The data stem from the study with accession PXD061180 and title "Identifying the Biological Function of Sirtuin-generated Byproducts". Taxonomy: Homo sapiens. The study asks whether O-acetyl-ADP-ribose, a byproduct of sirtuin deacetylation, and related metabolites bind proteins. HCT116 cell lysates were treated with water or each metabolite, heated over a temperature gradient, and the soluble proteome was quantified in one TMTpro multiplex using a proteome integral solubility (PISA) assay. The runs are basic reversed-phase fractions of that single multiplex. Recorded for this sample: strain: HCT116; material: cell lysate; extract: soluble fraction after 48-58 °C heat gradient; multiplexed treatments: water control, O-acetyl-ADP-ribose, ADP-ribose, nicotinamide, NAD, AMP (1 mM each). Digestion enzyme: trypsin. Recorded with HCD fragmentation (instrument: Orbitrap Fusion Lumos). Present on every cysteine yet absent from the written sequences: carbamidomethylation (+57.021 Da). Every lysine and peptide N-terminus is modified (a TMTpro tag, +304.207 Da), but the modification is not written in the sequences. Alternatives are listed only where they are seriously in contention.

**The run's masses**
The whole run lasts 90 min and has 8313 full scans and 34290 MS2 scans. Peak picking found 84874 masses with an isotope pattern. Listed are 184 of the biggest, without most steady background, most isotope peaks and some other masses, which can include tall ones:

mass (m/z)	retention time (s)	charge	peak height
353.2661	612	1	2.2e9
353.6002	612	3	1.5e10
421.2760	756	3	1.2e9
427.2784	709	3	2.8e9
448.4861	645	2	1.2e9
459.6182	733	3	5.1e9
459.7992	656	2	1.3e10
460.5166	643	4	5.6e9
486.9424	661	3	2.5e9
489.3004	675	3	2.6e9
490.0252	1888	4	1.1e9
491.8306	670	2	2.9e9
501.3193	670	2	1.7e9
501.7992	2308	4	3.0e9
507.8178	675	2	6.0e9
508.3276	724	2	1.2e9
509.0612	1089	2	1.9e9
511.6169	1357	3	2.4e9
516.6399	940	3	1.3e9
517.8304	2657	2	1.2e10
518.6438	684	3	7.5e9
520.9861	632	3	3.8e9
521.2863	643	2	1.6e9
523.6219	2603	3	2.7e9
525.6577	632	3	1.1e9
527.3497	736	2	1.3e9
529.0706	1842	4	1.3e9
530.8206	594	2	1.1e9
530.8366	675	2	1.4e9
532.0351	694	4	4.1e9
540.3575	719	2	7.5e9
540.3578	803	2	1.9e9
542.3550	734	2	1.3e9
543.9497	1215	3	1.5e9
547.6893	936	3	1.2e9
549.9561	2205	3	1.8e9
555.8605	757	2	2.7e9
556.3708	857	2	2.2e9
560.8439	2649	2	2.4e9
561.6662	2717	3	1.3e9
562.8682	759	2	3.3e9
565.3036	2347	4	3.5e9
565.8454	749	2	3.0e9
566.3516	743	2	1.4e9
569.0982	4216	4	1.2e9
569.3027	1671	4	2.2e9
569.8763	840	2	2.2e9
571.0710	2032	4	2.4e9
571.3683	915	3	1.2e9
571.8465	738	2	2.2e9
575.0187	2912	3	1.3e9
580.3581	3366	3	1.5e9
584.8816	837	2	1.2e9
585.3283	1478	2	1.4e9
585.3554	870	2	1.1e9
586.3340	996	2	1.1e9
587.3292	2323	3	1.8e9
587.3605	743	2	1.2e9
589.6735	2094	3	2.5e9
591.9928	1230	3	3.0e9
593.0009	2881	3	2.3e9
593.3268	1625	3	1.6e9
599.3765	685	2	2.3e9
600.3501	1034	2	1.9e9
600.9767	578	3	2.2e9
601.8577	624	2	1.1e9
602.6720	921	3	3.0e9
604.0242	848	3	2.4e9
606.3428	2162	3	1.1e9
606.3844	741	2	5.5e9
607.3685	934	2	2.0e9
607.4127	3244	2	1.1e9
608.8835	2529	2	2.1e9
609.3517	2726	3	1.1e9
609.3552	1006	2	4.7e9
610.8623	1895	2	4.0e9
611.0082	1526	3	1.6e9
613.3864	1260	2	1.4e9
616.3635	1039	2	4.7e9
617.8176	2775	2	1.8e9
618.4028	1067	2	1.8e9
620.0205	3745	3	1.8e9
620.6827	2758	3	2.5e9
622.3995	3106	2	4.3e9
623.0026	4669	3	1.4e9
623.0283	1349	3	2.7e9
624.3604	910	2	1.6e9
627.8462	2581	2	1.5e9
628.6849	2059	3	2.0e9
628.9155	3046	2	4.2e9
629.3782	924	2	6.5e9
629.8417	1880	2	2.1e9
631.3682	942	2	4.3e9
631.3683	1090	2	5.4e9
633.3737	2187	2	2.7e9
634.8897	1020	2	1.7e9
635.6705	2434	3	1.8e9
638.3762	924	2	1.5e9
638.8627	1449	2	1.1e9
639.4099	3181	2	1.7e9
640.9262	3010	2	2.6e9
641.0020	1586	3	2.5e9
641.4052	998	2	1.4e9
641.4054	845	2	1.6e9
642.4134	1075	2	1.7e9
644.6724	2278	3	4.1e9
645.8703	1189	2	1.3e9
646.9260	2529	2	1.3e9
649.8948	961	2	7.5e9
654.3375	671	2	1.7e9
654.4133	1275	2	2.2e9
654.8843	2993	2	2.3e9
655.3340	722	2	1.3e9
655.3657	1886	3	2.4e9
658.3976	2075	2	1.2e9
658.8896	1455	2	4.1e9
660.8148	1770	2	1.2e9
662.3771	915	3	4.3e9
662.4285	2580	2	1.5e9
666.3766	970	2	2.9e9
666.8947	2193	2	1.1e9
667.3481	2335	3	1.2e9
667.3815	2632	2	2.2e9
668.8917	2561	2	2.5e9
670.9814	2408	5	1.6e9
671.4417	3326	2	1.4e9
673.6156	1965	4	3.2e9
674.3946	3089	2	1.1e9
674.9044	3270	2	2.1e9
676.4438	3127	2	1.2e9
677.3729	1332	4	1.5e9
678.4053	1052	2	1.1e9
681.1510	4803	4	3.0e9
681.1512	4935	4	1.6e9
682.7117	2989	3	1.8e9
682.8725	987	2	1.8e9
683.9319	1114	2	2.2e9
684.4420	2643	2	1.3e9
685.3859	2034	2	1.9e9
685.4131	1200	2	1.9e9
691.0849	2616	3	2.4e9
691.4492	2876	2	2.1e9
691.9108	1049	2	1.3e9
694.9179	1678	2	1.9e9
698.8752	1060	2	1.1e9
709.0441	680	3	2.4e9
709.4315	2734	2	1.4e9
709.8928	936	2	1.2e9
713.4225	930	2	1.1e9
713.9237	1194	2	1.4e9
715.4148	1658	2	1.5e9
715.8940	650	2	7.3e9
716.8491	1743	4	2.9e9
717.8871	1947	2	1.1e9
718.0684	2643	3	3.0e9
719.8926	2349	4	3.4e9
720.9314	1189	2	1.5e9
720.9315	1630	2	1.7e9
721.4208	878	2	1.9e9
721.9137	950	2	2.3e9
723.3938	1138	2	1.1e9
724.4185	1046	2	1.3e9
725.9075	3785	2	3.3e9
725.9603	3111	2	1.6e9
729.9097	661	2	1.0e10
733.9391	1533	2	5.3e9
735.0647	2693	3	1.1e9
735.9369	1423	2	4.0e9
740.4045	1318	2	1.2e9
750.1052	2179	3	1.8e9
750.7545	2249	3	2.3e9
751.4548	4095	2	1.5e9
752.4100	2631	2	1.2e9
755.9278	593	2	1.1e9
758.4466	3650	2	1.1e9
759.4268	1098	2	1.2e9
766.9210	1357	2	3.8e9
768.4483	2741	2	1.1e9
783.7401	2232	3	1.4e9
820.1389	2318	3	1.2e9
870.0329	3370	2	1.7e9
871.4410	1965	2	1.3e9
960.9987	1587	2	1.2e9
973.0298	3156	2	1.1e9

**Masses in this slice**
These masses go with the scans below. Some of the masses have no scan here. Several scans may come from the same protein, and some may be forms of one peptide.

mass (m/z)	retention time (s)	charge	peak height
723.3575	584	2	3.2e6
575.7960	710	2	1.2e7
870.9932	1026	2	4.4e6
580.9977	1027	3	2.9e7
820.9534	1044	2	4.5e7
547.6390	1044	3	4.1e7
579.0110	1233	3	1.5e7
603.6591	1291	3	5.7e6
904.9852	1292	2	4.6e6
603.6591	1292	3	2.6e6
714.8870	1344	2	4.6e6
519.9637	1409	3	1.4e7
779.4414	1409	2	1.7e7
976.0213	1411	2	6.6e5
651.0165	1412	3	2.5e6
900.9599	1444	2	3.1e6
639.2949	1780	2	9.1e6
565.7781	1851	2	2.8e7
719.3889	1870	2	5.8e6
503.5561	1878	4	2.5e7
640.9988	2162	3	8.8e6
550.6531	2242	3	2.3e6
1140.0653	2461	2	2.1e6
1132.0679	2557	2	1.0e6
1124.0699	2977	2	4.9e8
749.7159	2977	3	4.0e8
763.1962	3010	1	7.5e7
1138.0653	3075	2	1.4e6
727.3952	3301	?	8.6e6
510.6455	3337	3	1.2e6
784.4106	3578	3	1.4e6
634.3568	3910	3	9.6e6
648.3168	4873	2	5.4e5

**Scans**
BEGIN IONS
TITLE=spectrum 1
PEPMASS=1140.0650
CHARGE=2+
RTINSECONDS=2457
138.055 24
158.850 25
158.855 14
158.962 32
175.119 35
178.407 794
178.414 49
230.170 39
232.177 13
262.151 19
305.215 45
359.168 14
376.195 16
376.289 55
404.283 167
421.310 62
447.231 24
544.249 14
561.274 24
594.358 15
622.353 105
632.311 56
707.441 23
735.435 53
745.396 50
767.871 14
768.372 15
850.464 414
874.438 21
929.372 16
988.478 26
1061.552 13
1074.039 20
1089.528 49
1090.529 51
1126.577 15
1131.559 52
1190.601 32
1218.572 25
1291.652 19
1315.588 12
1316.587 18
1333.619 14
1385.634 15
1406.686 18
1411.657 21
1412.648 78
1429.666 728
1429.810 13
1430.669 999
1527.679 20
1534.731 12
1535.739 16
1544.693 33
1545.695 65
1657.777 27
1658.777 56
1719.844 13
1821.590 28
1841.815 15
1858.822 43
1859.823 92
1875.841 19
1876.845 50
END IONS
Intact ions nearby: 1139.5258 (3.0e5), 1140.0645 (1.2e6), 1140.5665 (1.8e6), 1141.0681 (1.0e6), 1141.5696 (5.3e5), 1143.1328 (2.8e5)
Leading candidate: VW(+31.99)LDPNETNEIANANSR 0.90
Protein: Large ribosomal subunit protein eL19 (RPL19, P84098)
Peak identities: 175.119 y1 | 262.151 y2 | 305.215 cleaved tag | 359.168 y3-NH3 | 376.195 y3 | 376.289 a1 | 404.283 b1 | 447.231 y4 | 544.249 y5-NH3 | 561.274 y5 | 594.358 a2 | 622.353 b2 | 632.311 y6 | 707.441 a3 | 735.435 b3 | 745.396 y7 | 850.464 b4 | 874.438 y8 | 988.478 y9 | 1061.552 b6 | 1089.528 y10 | 1090.529 y10 13C | 1131.559 parent-NH3 2+ | 1190.601 b7 | 1218.572 y11 | 1291.652 b8 | 1315.588 y12-NH3 | 1316.587 y12-NH3 13C | 1411.657 y13-H2O | 1412.648 y13-NH3 | 1429.666 y13 | 1430.669 y13 13C | 1527.679 y14-NH3 | 1534.731 b10 | 1535.739 b10 13C | 1544.693 y14 | 1657.777 y15 | 1858.822 y16-NH3 | 1859.823 y16-NH3 13C | 1875.841 y16

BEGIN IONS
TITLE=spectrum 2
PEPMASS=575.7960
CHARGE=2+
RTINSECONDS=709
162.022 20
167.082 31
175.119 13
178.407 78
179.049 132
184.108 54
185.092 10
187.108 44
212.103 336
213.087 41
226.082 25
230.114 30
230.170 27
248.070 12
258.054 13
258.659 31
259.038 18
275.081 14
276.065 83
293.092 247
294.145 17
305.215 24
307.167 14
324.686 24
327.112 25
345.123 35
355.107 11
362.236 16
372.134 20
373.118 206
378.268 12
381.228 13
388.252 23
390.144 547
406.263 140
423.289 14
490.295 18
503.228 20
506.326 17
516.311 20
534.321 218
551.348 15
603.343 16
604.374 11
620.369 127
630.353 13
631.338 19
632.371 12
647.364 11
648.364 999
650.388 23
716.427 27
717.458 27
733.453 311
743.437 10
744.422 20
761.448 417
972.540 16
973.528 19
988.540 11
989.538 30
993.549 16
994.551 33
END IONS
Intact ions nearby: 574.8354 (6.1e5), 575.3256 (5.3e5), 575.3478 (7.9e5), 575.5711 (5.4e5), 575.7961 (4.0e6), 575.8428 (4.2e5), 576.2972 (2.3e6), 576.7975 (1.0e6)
Leading candidate: TQNLPNC 0.99
Protein: Squalene synthase (FDFT1, P37268)
Peak identities: 179.049 y1 | 184.108 internal PN-CO | 212.103 internal PN | 275.081 y2-H2O | 276.065 y2-NH3 | 293.092 y2 | 305.215 cleaved tag | 372.134 y3-H2O | 373.118 y3-NH3 | 378.268 a1 | 390.144 y3 | 406.263 b1 | 503.228 y4 | 506.326 a2 | 516.311 b2-H2O | 534.321 b2 | 620.369 a3 | 630.353 b3-H2O | 631.338 b3-NH3 | 648.364 b3 | 733.453 a4 | 743.437 b4-H2O | 744.422 b4-NH3 | 761.448 b4 | 972.540 b6

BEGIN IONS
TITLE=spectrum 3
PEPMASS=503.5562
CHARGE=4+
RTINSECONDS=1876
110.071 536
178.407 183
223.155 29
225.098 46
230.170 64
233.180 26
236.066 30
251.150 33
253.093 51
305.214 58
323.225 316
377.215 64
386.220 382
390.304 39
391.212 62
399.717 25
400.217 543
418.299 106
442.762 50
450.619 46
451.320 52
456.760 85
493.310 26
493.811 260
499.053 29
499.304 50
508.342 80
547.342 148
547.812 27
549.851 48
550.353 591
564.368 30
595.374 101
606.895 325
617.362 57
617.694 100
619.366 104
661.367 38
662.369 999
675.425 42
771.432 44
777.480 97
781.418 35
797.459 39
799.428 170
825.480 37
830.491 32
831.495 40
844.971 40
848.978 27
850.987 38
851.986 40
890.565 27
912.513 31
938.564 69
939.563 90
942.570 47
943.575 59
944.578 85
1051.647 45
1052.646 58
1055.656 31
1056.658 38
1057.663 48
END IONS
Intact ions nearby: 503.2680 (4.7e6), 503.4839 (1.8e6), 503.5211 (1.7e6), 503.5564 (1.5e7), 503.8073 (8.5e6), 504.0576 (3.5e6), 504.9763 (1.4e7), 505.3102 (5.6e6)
Leading candidate: IT(+79.97)SILKESK 0.45; alternatively ITS(+79.97)ILKESK 0.45
Protein: Dipeptidyl peptidase 8 (DPP8, Q6V1X1)
Peak identities for the first candidate: 305.214 cleaved tag | 390.304 a1 | 418.299 b1 | 451.320 y1 | 499.053 parent-H2O 4+ | 499.304 parent-NH3 4+ | 550.353 y4 2+ | 606.895 y5 2+ | 771.432 a4 | 781.418 b4-H2O | 797.459 y8 2+ | 799.428 b4 | 912.513 b5

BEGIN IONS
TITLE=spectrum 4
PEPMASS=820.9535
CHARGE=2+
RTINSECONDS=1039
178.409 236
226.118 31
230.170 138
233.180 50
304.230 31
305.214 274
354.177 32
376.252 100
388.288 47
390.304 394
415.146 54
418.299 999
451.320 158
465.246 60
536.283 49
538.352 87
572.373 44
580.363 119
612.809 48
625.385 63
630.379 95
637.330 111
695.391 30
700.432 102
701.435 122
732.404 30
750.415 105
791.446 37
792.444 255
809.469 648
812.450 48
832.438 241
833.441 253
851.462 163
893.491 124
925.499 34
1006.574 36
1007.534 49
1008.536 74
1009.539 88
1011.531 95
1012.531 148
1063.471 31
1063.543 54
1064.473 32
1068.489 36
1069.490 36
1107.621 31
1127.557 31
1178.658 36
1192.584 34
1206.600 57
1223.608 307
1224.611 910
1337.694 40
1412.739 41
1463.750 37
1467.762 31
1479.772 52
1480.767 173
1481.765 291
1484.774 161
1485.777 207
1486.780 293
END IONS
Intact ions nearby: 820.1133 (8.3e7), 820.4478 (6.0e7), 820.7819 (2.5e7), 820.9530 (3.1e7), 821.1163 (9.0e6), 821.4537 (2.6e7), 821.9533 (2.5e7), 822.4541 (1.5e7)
Leading candidate: IPDSDPSSSK 0.99
Protein: Squalene synthase (FDFT1, P37268)
Peak identities: 305.214 cleaved tag | 390.304 a1 | 415.146 internal PDSD | 418.299 b1 | 451.320 y1 | 538.352 y2 | 625.385 y3 | 630.379 b3 | 695.391 y4-NH3 | 792.444 y5-NH3 | 809.469 y5 | 832.438 b5 | 833.441 b5 13C | 1011.531 y7 | 1223.608 y9

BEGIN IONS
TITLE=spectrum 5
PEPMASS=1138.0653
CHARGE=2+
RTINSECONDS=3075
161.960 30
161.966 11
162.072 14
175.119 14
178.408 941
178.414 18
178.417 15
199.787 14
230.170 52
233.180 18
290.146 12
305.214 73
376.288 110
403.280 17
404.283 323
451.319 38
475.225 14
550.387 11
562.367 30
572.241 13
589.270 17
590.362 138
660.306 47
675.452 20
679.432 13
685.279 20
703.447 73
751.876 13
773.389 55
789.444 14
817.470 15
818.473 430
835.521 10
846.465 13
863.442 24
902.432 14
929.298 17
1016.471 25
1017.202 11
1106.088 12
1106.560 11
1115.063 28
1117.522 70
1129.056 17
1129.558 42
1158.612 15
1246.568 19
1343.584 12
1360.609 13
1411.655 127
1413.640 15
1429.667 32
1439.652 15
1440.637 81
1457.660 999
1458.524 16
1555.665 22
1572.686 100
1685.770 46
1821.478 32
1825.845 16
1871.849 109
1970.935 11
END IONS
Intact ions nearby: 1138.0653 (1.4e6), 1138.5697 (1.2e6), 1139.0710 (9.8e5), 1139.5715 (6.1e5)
Relative to scan 1, the neutral mass is about 4.00 Da lighter. The peaks in common include scan 1's b1 and y1. Shifted by that mass: that scan's y16 to 1871.849.
Leading candidate: VWLDPNETNEIANANS(+27.99)R 0.90
Protein: Large ribosomal subunit protein eL19 (RPL19, P84098)
Peak identities: 175.119 y1 | 290.146 y2 | 305.214 cleaved tag | 376.288 a1 | 404.283 b1 | 475.225 y4 | 562.367 a2 | 572.241 y5-NH3 | 589.270 y5 | 590.362 b2 | 660.306 y6 | 675.452 a3 | 685.279 internal PNETNE | 703.447 b3 | 773.389 y7 | 818.473 b4 | 902.432 y8 | 1016.471 y9 | 1117.522 y10 | 1129.056 parent-H2O 2+ | 1129.558 parent-NH3 2+ | 1158.612 b7 | 1246.568 y11 | 1343.584 y12-NH3 | 1360.609 y12 | 1439.652 y13-H2O | 1440.637 y13-NH3 | 1457.660 y13 | 1555.665 y14-NH3 | 1572.686 y14 | 1685.770 y15 | 1871.849 y16

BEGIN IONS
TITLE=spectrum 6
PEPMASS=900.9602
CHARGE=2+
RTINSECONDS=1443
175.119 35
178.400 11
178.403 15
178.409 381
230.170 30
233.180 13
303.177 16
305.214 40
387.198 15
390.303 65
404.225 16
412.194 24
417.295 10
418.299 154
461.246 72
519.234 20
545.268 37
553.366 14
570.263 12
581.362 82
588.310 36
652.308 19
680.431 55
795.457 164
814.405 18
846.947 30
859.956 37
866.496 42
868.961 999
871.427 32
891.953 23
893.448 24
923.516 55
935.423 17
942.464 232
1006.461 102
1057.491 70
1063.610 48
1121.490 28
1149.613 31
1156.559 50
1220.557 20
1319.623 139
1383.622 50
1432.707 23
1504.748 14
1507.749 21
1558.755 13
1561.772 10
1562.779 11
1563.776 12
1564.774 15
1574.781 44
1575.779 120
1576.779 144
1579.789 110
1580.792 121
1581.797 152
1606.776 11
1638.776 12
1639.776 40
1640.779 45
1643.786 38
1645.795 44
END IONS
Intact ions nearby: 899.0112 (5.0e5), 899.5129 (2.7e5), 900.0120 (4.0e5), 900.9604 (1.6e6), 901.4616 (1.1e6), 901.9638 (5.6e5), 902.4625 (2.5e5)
Leading candidate: no peptide assigned

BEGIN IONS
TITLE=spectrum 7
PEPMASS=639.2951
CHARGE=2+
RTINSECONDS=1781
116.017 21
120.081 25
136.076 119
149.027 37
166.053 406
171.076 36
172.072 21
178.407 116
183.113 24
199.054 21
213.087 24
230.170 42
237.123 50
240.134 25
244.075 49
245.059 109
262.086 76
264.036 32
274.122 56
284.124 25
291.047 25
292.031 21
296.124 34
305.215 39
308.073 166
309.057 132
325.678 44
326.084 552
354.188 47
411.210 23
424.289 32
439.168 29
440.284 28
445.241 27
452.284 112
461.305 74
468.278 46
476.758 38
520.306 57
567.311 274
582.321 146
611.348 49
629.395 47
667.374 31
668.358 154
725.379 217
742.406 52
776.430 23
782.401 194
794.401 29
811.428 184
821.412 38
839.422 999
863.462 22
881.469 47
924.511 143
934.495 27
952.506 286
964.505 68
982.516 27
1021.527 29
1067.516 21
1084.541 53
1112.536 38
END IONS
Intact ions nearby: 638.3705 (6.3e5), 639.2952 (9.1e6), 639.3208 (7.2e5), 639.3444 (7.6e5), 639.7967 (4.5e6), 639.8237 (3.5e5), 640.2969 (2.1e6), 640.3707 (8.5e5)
Leading candidate: FDTGNLCM(+15.99) 0.99
Protein: Small ribosomal subunit protein eS4, X isoform (RPS4X, P62701) (or a close relative)
Peak identities: 120.081 imm F | 166.053 y1 | 172.072 internal GN | 262.086 y2-CH4SO | 274.122 internal LC | 305.215 cleaved tag | 308.073 y2-H2O | 326.084 y2 | 424.289 a1 | 439.168 y3 | 452.284 b1 | 567.311 b2 | 668.358 b3 | 725.379 b4 | 811.428 a5 | 821.412 b5-H2O | 839.422 b5 | 924.511 a6 | 934.495 b6-H2O | 952.506 b6 | 1084.541 a7 | 1112.536 b7

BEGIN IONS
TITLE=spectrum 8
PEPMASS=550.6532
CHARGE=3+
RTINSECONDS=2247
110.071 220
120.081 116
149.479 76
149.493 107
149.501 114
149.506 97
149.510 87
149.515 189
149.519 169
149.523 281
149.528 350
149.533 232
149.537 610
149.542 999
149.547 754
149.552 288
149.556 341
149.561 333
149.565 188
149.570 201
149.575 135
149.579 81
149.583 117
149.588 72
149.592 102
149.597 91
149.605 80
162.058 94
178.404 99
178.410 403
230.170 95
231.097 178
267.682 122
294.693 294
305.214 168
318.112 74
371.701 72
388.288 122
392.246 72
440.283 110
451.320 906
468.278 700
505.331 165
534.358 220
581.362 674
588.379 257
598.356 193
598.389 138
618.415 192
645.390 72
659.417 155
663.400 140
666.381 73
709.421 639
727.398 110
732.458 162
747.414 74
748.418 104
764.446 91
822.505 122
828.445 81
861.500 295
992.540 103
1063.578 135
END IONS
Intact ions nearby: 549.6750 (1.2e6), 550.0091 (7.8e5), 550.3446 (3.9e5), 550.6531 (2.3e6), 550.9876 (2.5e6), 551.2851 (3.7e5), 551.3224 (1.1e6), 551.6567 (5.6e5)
Leading candidate: YIQLTEM(+15.99)K 0.99
Protein: Tetratricopeptide repeat protein 9A (TTC9, Q92623)
Peak identities: 305.214 cleaved tag | 440.283 a1 | 451.320 y1 | 468.278 b1 | 534.358 y2-CH4SO | 581.362 b2 | 598.356 y2 | 663.400 y3-CH4SO | 709.421 b3 | 727.398 y3 | 764.446 y4-CH4SO | 822.505 b4 | 828.445 y4

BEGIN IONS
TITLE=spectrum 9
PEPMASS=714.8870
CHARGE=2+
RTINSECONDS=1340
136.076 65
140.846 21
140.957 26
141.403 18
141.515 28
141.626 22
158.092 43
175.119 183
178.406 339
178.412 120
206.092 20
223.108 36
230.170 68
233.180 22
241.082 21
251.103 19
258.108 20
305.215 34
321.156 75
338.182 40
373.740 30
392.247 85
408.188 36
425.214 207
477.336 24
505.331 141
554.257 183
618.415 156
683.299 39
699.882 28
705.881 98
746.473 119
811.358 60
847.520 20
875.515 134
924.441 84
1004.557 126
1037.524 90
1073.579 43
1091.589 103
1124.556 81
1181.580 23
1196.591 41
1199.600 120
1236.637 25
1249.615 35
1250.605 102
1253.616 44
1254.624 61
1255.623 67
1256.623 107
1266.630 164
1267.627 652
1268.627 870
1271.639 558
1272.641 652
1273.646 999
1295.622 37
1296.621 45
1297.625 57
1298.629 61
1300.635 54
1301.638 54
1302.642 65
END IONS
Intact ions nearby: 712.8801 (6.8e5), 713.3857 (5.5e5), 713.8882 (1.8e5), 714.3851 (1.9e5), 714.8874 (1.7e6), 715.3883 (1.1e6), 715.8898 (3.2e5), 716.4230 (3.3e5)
Leading candidate: SLLQEESYR 0.99
Protein: Ankyrin repeat and SOCS box protein 1 (ASB1, Q9Y576)
Peak identities: 136.076 imm Y | 158.092 y1-NH3 | 175.119 y1 | 305.215 cleaved tag | 321.156 y2-NH3 | 338.182 y2 | 392.247 b1 | 408.188 y3-NH3 | 425.214 y3 | 477.336 a2 | 505.331 b2 | 554.257 y4 | 618.415 b3 | 683.299 y5 | 705.881 parent-H2O 2+ | 746.473 b4 | 811.358 y6 | 847.520 a5 | 875.515 b5 | 924.441 y7 | 1004.557 b6 | 1037.524 y8 | 1073.579 b7-H2O | 1091.589 b7 | 1236.637 b8-H2O

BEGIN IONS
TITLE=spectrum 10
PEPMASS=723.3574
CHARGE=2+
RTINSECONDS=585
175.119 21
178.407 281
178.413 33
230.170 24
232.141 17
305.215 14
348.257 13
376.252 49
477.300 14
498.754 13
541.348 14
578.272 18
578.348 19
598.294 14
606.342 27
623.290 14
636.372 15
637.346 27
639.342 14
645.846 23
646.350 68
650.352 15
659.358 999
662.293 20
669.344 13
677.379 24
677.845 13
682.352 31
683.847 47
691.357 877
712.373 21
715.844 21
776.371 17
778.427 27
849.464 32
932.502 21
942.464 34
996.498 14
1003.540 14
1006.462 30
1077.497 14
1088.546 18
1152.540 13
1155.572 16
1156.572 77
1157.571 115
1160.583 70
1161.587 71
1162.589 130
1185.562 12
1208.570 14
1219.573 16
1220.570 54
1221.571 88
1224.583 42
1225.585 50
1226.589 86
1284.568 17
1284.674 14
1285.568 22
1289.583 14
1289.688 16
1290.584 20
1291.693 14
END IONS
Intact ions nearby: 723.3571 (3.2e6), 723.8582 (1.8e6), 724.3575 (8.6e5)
Leading candidate: ATEATAM(+15.99)AM(+15.99)GR 0.99
Protein: Transcriptional repressor p66-alpha (GATAD2A, Q86YP4)
Peak identities: 175.119 y1 | 232.141 y2 | 305.215 cleaved tag | 348.257 a1 | 376.252 b1 | 477.300 b2 | 578.348 a3 | 606.342 b3 | 677.379 b4 | 691.357 parent-CH4SO 2+ | 776.371 y8-CH4SO | 778.427 b5 | 849.464 b6 | 932.502 b7-CH4SO | 996.498 b7 | 1003.540 b8-CH4SO | 1006.462 y10-CH4SO

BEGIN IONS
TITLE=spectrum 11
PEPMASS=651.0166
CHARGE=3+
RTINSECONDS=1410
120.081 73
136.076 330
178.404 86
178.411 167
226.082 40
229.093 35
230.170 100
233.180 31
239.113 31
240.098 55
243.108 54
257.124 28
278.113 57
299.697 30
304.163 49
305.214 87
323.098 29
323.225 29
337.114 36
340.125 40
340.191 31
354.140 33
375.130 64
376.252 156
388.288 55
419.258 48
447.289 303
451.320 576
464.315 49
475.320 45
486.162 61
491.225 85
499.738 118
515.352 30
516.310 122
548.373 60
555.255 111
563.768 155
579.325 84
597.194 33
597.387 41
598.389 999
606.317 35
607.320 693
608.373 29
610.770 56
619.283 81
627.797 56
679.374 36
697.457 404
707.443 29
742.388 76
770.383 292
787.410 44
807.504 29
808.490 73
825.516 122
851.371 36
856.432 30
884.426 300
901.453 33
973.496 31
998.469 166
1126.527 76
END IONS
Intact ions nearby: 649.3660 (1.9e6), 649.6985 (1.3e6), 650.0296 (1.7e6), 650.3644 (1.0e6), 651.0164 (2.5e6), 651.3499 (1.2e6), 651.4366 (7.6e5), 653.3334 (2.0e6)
Leading candidate: AACYNNQQVFK 0.99
Protein: Squalene synthase (FDFT1, P37268)
Peak identities: 120.081 imm F | 136.076 imm Y | 229.093 internal NN | 243.108 internal NQ | 257.124 internal QQ | 278.113 internal YN | 299.697 y2 2+ | 305.214 cleaved tag | 376.252 b1 | 447.289 b2 | 451.320 y1 | 579.325 a3 | 598.389 y2 | 607.320 b3 | 697.457 y3 | 742.388 a4 | 770.383 b4 | 807.504 y4-H2O | 808.490 y4-NH3 | 825.516 y4 | 856.432 a5 | 884.426 b5 | 998.469 b6 | 1126.527 b7

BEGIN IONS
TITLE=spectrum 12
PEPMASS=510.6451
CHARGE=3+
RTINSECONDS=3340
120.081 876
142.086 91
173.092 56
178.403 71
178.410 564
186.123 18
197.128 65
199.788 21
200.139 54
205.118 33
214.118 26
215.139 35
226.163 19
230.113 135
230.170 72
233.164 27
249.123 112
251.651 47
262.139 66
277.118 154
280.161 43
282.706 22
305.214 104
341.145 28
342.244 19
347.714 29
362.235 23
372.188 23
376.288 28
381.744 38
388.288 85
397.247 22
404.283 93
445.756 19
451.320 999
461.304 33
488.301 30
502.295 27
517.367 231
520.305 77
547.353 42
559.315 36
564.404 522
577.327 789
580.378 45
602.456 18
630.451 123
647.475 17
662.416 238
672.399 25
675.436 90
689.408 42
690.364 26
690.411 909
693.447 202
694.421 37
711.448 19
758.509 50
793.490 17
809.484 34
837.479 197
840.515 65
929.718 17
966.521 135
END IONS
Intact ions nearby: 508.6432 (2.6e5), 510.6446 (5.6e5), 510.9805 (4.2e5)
Leading candidate: GGTGLFELK 0.99
Protein: DNA-directed RNA polymerase I subunit RPA1 (POLR1A, O95602)
Peak identities: 120.081 imm F | 226.163 y1 2+ | 249.123 internal FE-CO | 277.118 internal FE | 282.706 y2 2+ | 305.214 cleaved tag | 362.235 b1 | 451.320 y1 | 502.295 b3-H2O | 520.305 b3 | 559.315 b4-H2O | 564.404 y2 | 577.327 b4 | 662.416 a5 | 672.399 b5-H2O | 675.436 y3-H2O | 690.411 b5 | 693.447 y3 | 809.484 a6 | 837.479 b6 | 840.515 y4 | 966.521 b7

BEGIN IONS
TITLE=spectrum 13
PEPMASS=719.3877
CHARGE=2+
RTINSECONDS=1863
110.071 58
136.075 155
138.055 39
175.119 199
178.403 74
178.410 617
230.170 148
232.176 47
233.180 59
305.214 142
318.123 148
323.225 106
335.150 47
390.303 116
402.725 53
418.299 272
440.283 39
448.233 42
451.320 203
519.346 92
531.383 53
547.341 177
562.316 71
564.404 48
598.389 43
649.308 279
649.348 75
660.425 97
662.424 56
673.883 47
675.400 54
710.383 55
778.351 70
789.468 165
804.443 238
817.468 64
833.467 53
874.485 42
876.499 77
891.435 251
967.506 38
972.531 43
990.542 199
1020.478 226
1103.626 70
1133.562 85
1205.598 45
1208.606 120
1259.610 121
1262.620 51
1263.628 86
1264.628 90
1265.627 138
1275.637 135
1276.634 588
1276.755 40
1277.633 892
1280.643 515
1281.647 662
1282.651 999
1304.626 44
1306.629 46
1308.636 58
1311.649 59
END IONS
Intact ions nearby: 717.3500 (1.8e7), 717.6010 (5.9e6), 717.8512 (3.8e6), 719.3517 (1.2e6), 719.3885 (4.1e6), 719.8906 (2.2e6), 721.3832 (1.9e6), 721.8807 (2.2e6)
Leading candidate: LEIESNICR 0.99
Protein: A-kinase anchor protein 10, mitochondrial (AKAP10, O43572)
Peak identities: 175.119 y1 | 305.214 cleaved tag | 318.123 y2-NH3 | 335.150 y2 | 390.303 a1 | 418.299 b1 | 448.233 y3 | 519.346 a2 | 547.341 b2 | 649.308 y5 | 660.425 b3 | 710.383 parent-H2O 2+ | 778.351 y6 | 789.468 b4 | 876.499 b5 | 891.435 y7 | 972.531 b6-H2O | 990.542 b6 | 1020.478 y8 | 1103.626 b7

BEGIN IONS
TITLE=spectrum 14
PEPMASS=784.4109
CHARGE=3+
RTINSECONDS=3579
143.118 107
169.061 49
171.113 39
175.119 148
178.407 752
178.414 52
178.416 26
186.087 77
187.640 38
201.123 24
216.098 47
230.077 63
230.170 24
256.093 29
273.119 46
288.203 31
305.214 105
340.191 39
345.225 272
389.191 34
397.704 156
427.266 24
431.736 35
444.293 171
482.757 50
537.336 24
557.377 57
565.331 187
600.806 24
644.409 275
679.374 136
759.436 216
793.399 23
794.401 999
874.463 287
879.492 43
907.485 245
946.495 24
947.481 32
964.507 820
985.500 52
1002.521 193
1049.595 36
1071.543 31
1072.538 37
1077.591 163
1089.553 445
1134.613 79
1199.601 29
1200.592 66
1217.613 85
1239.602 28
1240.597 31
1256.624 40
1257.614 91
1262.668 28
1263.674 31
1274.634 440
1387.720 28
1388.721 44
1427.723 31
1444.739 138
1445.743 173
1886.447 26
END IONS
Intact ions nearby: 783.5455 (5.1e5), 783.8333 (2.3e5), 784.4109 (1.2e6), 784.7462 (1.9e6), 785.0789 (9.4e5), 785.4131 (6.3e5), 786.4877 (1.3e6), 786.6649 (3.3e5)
Leading candidate: PYNDIGIGQSQDDSIVGLR 0.99
Protein: Rap guanine nucleotide exchange factor 2 (RAPGEF2, Q9Y4G8)
Peak identities: 143.118 internal IG-CO | 171.113 internal IG | 175.119 y1 | 186.087 internal GQ | 201.123 internal SI | 216.098 internal QS | 230.077 internal ND | 273.119 internal GQS | 288.203 y2 | 305.214 cleaved tag | 345.225 y3 | 427.266 y4-NH3 | 444.293 y4 | 537.336 a2 | 557.377 y5 | 565.331 b2 | 644.409 y6 | 679.374 b3 | 759.436 y7 | 794.401 b4 | 874.463 y8 | 879.492 a5 | 907.485 b5 | 946.495 b6-H2O | 947.481 b6-NH3 | 964.507 b6 | 985.500 y9-NH3 | 1002.521 y9 | 1049.595 a7 | 1071.543 y10-H2O | 1072.538 y10-H2O 13C | 1077.591 b7 | 1089.553 y10 | 1134.613 b8 | 1199.601 y11-H2O | 1200.592 y11-NH3 | 1217.613 y11 | 1256.624 y12-H2O | 1257.614 y12-NH3 | 1262.668 b9 | 1263.674 b9 13C | 1274.634 y12 | 1387.720 y13 | 1388.721 y13 13C | 1427.723 y14-NH3 | 1444.739 y14 | 1445.743 y14 13C

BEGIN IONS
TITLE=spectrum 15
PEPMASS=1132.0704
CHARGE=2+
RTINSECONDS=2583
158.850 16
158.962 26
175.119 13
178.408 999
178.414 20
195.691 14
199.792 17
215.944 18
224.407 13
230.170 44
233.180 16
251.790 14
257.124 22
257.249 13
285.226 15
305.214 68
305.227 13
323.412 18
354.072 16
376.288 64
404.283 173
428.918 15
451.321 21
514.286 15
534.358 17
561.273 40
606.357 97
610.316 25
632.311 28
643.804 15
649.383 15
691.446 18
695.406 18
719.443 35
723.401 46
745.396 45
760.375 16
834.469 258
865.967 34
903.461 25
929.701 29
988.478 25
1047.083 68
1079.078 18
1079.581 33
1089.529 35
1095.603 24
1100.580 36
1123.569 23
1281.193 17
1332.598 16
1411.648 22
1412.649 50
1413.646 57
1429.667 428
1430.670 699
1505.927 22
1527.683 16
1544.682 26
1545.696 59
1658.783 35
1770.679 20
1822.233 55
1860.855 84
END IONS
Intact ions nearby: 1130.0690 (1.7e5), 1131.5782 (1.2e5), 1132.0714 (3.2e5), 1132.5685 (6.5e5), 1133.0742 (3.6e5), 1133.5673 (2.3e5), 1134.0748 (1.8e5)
Against scan 1, this peptide measures about 15.99 Da lighter. Recurring here: that scan's y1, y5, y6, y7, y9, y10, y13 and y14. Moved by the same mass: scan 1's b2 to 606.357, b3 to 719.443, b4 to 834.469.
Leading candidate: VW(+15.99)LDPNETNEIANANSR 0.90
Protein: Large ribosomal subunit protein eL19 (RPL19, P84098)
Peak identities: 175.119 y1 | 257.124 internal ANA | 305.214 cleaved tag | 376.288 a1 | 404.283 b1 | 561.273 y5 | 606.357 b2 | 632.311 y6 | 691.446 a3 | 719.443 b3 | 745.396 y7 | 834.469 b4 | 988.478 y9 | 1089.529 y10 | 1411.648 y13-H2O | 1412.649 y13-NH3 | 1413.646 y13-NH3 13C | 1429.667 y13 | 1430.670 y13 13C | 1544.682 y14

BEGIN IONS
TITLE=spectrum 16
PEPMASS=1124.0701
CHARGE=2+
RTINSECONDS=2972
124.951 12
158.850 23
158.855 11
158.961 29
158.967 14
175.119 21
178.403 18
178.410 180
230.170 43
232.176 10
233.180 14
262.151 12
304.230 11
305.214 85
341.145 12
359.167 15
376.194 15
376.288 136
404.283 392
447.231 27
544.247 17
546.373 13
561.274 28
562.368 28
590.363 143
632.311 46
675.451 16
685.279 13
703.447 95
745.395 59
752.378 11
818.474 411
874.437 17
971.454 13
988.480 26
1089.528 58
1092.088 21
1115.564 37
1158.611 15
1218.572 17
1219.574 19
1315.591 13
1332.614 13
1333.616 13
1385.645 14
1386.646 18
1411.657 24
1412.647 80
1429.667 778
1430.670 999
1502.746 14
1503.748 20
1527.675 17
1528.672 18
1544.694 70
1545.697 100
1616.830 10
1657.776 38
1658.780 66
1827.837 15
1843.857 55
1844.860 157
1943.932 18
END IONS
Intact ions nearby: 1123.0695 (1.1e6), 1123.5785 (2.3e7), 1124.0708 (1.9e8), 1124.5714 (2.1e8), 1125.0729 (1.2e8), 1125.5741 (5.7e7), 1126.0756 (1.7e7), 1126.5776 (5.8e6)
Relative to scan 15, this peptide measures about 16.00 Da lighter. The peaks in common include that scan's y1, y5, y6, y7, y9, y10, y13 and y14. Moved by the same mass: that scan's b2 to 590.363, b3 to 703.447, b4 to 818.474.
Leading candidate: VWLDPNETNEIANANSR 0.99
Protein: Large ribosomal subunit protein eL19 (RPL19, P84098)
Peak identities: 175.119 y1 | 262.151 y2 | 305.214 cleaved tag | 341.145 internal PNE | 359.167 y3-NH3 | 376.194 y3 | 376.288 a1 | 404.283 b1 | 447.231 y4 | 544.247 y5-NH3 | 561.274 y5 | 562.368 a2 | 590.363 b2 | 632.311 y6 | 675.451 a3 | 685.279 internal PNETNE | 703.447 b3 | 745.395 y7 | 818.474 b4 | 874.437 y8 | 971.454 y9-NH3 | 988.480 y9 | 1089.528 y10 | 1115.564 parent-NH3 2+ | 1158.611 b7 | 1218.572 y11 | 1219.574 y11 13C | 1315.591 y12-NH3 | 1332.614 y12 | 1333.616 y12 13C | 1411.657 y13-H2O | 1412.647 y13-NH3 | 1429.667 y13 | 1430.670 y13 13C | 1502.746 b10 | 1503.748 b10 13C | 1527.675 y14-NH3 | 1528.672 y14-NH3 13C | 1544.694 y14 | 1545.697 y14 13C | 1657.776 y15 | 1658.780 y15 13C | 1843.857 y16

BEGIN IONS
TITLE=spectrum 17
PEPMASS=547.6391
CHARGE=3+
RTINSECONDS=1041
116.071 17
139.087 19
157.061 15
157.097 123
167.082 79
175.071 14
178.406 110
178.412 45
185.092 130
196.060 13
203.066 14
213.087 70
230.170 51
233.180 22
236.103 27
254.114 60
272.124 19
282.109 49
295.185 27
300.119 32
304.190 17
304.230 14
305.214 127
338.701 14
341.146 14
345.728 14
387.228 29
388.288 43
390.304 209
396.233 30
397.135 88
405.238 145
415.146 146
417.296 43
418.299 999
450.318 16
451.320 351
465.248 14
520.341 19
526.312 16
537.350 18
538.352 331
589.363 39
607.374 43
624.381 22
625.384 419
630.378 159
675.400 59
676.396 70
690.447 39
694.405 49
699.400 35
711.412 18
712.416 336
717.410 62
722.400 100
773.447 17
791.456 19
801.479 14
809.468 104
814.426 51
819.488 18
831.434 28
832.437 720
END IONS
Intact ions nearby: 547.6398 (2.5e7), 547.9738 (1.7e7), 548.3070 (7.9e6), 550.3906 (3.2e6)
Same neutral mass as scan 4, at another charge and at about the same time. The peaks in common include that scan's b1, b3, b5, y1, y2, y3 and y5.
Leading candidate: IPDSDPSSSK 0.99
Protein: Squalene synthase (FDFT1, P37268)
Peak identities: 157.061 internal SS-H2O | 157.097 internal PS-CO | 167.082 internal PS-H2O | 175.071 internal SS | 185.092 internal PS | 203.066 internal DS | 213.087 internal PD | 254.114 internal PSS-H2O | 272.124 internal PSS | 282.109 internal PDS-H2O | 300.119 internal PDS | 304.190 y3-H2O 2+ | 305.214 cleaved tag | 390.304 a1 | 396.233 y5-H2O 2+ | 405.238 y5 2+ | 415.146 internal PDSD | 418.299 b1 | 451.320 y1 | 520.341 y2-H2O | 538.352 y2 | 607.374 y3-H2O | 625.384 y3 | 630.378 b3 | 694.405 y4-H2O | 699.400 b4-H2O | 712.416 y4 | 717.410 b4 | 791.456 y5-H2O | 809.468 y5 | 814.426 b5-H2O | 832.437 b5

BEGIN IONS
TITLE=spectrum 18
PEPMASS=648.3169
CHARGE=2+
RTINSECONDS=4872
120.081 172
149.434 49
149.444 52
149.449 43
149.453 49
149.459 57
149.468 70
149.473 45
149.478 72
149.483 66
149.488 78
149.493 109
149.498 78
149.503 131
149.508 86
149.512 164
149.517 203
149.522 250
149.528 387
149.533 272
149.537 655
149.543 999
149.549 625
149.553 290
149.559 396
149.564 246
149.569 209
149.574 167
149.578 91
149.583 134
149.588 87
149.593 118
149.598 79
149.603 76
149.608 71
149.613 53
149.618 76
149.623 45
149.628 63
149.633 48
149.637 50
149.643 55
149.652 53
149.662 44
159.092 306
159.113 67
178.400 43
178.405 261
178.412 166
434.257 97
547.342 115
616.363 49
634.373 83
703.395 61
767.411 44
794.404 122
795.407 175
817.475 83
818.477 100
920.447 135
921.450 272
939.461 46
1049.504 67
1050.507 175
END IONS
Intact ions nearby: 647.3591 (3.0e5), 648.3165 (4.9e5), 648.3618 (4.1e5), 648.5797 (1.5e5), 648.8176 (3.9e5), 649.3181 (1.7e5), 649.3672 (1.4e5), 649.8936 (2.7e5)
Leading candidate: none found

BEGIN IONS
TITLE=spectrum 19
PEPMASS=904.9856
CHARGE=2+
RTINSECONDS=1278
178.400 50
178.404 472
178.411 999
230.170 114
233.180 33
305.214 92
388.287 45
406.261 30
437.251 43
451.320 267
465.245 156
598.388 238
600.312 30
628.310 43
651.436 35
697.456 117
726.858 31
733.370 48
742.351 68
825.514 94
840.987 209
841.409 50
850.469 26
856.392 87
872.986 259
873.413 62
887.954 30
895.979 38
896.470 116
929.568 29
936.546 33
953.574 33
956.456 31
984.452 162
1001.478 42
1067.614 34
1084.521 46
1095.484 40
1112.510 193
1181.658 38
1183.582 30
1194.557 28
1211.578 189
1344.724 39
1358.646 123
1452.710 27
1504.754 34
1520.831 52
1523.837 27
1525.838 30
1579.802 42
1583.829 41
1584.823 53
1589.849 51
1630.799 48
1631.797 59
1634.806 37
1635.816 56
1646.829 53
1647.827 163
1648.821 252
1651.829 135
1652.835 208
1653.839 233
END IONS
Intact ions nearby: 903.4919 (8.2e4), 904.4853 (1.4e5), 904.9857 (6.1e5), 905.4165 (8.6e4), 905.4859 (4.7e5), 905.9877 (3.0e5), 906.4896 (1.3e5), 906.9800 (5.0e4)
Relative to scan 11, this peptide measures about 142.07 Da lighter. The peaks in common include that scan's y1, y2, y3 and y4. Shifted by that mass: that scan's b3 to 465.245 (b1 here), b4 to 628.310 (b2 here), b5 to 742.351 (b3 here), b6 to 856.392 (b4 here), b7 to 984.452 (b5 here).
Leading candidate: CYNNQQVFK 0.99
Protein: Squalene synthase (FDFT1, P37268)
Peak identities: 305.214 cleaved tag | 437.251 a1 | 451.320 y1 | 465.245 b1 | 598.388 y2 | 600.312 a2 | 628.310 b2 | 697.456 y3 | 742.351 b3 | 825.514 y4 | 856.392 b4 | 895.979 parent-H2O 2+ | 896.470 parent-NH3 2+ | 936.546 y5-NH3 | 953.574 y5 | 956.456 a5 | 984.452 b5 | 1067.614 y6 | 1084.521 a6 | 1095.484 b6-NH3 | 1112.510 b6 | 1181.658 y7 | 1183.582 a7 | 1194.557 b7-NH3 | 1211.578 b7 | 1344.724 y8 | 1358.646 b8

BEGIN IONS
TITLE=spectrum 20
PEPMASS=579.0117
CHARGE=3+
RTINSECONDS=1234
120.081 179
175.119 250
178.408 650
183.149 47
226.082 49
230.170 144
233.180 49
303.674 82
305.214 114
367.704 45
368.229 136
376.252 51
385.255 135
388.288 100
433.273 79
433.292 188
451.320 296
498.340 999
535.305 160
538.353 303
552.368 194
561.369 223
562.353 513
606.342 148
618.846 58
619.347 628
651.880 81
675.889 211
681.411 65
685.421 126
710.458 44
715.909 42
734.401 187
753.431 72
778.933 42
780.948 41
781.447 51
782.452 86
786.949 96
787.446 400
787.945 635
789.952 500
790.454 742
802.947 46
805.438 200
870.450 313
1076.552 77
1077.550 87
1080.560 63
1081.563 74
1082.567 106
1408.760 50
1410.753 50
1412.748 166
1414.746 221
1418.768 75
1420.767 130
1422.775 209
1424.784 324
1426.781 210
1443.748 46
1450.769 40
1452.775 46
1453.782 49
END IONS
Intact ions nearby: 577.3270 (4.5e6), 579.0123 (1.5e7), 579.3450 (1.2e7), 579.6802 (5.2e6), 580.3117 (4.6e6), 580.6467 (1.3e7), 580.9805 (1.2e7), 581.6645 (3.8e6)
Leading candidate: QKPCDLPLR 0.99
Protein: Insulin-like growth factor 2 mRNA-binding protein 3 (IGF2BP3, O00425)
Peak identities: 175.119 y1 | 305.214 cleaved tag | 368.229 y3-NH3 | 385.255 y3 | 433.273 b1 | 433.292 b2 2+ | 498.340 y4 | 619.347 b5 2+ | 651.880 y8 2+ | 675.889 b6 2+ | 870.450 y7

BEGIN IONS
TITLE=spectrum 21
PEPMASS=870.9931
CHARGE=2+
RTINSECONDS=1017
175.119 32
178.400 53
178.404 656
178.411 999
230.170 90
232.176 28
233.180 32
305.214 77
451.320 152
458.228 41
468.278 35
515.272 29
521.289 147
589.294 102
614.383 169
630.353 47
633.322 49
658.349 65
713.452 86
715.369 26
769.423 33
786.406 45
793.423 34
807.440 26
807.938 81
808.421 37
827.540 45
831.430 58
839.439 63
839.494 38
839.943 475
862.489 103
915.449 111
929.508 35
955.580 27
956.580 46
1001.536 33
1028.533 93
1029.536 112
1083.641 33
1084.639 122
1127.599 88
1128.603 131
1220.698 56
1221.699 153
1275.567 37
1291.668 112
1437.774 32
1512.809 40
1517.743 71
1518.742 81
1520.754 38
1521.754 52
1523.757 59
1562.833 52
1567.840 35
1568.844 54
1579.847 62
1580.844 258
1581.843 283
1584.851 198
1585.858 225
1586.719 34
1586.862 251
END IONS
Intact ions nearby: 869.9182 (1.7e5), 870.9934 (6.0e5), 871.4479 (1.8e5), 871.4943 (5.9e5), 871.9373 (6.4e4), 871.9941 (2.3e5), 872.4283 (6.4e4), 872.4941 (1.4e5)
Leading candidate: TDHGAEIVYK 0.99
Protein: Microtubule-associated protein tau (MAPT, P10636)
Peak identities: 305.214 cleaved tag | 451.320 y1 | 458.228 b6 2+ | 521.289 b2 | 614.383 y2 | 630.353 a3 | 658.349 b3 | 713.452 y3 | 715.369 b4 | 786.406 b5 | 915.449 b6 | 955.580 y5 | 1028.533 b7 | 1029.536 b7 13C | 1083.641 y7 | 1127.599 b8 | 1220.698 y8

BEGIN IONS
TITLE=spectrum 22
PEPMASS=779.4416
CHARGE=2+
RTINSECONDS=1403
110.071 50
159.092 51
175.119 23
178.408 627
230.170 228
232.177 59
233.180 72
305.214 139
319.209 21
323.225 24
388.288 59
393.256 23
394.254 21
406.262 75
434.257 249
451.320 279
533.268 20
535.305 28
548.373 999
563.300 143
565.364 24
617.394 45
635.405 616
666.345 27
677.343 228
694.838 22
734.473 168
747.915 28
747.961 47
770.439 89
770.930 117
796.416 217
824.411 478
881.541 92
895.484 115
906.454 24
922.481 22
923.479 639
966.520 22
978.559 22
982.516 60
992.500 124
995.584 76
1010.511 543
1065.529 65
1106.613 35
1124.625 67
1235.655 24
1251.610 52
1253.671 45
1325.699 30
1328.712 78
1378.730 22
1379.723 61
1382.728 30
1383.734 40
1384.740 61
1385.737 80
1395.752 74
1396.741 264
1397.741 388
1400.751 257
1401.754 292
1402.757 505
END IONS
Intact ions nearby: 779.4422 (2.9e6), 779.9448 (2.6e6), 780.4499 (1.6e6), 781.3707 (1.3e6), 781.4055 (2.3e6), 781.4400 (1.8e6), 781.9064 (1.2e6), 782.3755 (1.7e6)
Leading candidate: EENFVSPK 0.99
Protein: Insulin-like growth factor 2 mRNA-binding protein 3 (IGF2BP3, O00425)
Peak identities: 305.214 cleaved tag | 406.262 a1 | 434.257 b1 | 451.320 y1 | 535.305 a2 | 548.373 y2 | 563.300 b2 | 617.394 y3-H2O | 635.405 y3 | 677.343 b3 | 734.473 y4 | 770.439 parent-H2O 2+ | 770.930 parent-NH3 2+ | 796.416 a4 | 824.411 b4 | 881.541 y5 | 895.484 a5 | 906.454 b5-NH3 | 923.479 b5 | 978.559 y6-NH3 | 982.516 a6 | 992.500 b6-H2O | 995.584 y6 | 1010.511 b6 | 1106.613 y7-H2O | 1124.625 y7

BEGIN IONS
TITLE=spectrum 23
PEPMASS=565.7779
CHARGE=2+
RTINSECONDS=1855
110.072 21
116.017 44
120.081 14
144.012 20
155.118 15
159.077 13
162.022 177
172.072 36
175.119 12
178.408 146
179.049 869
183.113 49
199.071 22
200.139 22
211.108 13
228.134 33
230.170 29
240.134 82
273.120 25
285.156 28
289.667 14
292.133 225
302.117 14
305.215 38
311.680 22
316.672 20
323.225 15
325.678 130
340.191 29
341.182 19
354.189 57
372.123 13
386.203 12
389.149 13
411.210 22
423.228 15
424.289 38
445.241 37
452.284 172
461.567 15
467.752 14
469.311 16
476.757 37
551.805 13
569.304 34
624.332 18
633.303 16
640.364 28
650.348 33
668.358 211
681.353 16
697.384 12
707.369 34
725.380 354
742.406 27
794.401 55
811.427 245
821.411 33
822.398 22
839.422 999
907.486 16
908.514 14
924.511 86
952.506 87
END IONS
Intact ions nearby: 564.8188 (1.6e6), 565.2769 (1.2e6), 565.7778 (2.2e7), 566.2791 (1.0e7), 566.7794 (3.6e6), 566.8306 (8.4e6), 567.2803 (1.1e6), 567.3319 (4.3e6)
Against scan 7, this peptide measures about 147.03 Da lighter. Recurring here: scan 7's b1, b3, b4, b5 and b6. Moved by the same mass: scan 7's y2 to 179.049 (y1 here), y3 to 292.133 (y2 here).
Leading candidate: FDTGNLC 0.98
Protein: Small ribosomal subunit protein eS4, X isoform (RPS4X, P62701) (or a close relative)
Peak identities: 120.081 imm F | 159.077 internal TG | 172.072 internal GN | 179.049 y1 | 200.139 internal NL-CO | 228.134 internal NL | 273.120 internal TGN | 285.156 internal GNL | 292.133 y2 | 305.215 cleaved tag | 386.203 internal TGNL | 389.149 y3-NH3 | 424.289 a1 | 452.284 b1 | 640.364 a3 | 650.348 b3-H2O | 668.358 b3 | 697.384 a4 | 707.369 b4-H2O | 725.380 b4 | 811.427 a5 | 821.411 b5-H2O | 822.398 b5-NH3 | 839.422 b5 | 924.511 a6 | 952.506 b6

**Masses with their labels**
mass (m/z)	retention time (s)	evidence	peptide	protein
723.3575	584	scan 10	ATEATAM(+15.99)AM(+15.99)GR	GATAD2A
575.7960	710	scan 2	TQNLPNC	FDFT1
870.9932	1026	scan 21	TDHGAEIVYK	MAPT
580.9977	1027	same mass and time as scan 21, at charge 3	TDHGAEIVYK	MAPT
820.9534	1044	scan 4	IPDSDPSSSK	FDFT1
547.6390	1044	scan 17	IPDSDPSSSK	FDFT1
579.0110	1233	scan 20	QKPCDLPLR	IGF2BP3
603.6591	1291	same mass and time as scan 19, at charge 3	CYNNQQVFK	FDFT1
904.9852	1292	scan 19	CYNNQQVFK	FDFT1
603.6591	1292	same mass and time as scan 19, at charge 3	CYNNQQVFK	FDFT1
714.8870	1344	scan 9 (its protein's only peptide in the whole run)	SLLQEESYR	ASB1 (rests on one peptide)
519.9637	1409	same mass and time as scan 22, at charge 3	EENFVSPK	IGF2BP3
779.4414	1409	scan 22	EENFVSPK	IGF2BP3
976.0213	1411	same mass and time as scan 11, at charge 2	AACYNNQQVFK	FDFT1
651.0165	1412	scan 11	AACYNNQQVFK	FDFT1
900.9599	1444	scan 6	unassigned	-
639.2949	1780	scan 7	FDTGNLCM(+15.99)	RPS4X (or a close relative)
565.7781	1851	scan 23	FDTGNLC	RPS4X (or a close relative)
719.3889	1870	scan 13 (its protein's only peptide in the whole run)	LEIESNICR	AKAP10 (rests on one peptide)
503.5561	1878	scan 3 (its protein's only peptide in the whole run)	IT(+79.97)SILKESK (site uncertain)	DPP8 (rests on one peptide)
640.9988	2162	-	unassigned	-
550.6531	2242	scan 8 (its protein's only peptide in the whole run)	YIQLTEM(+15.99)K	TTC9 (rests on one peptide)
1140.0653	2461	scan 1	VW(+31.99)LDPNETNEIANANSR	RPL19
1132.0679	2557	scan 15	VW(+15.99)LDPNETNEIANANSR	RPL19
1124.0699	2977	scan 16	VWLDPNETNEIANANSR	RPL19
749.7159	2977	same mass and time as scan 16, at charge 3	VWLDPNETNEIANANSR	RPL19
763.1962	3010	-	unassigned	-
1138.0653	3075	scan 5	VWLDPNETNEIANANS(+27.99)R	RPL19
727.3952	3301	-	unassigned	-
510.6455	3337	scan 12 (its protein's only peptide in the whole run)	GGTGLFELK	POLR1A (rests on one peptide)
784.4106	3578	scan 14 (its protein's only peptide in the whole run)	PYNDIGIGQSQDDSIVGLR	RAPGEF2 (rests on one peptide)
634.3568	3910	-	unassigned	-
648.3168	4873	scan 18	unassigned	-

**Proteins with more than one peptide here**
- Scans 2, 4, 11, 17 and 19: 4 peptides of Squalene synthase (FDFT1, P37268). These scans cover residues 301-311, 349-358 and 368-374 of its 417 residues.
- Scans 7 and 23: 2 peptides of Small ribosomal subunit protein eS4, X isoform (RPS4X, P62701). These scans cover residues 175-182 of its 263 residues. Each could also come from a close relative.
- Scans 20 and 22: 2 peptides of Insulin-like growth factor 2 mRNA-binding protein 3 (IGF2BP3, O00425). These scans cover residues 191-199 and 476-483 of its 579 residues.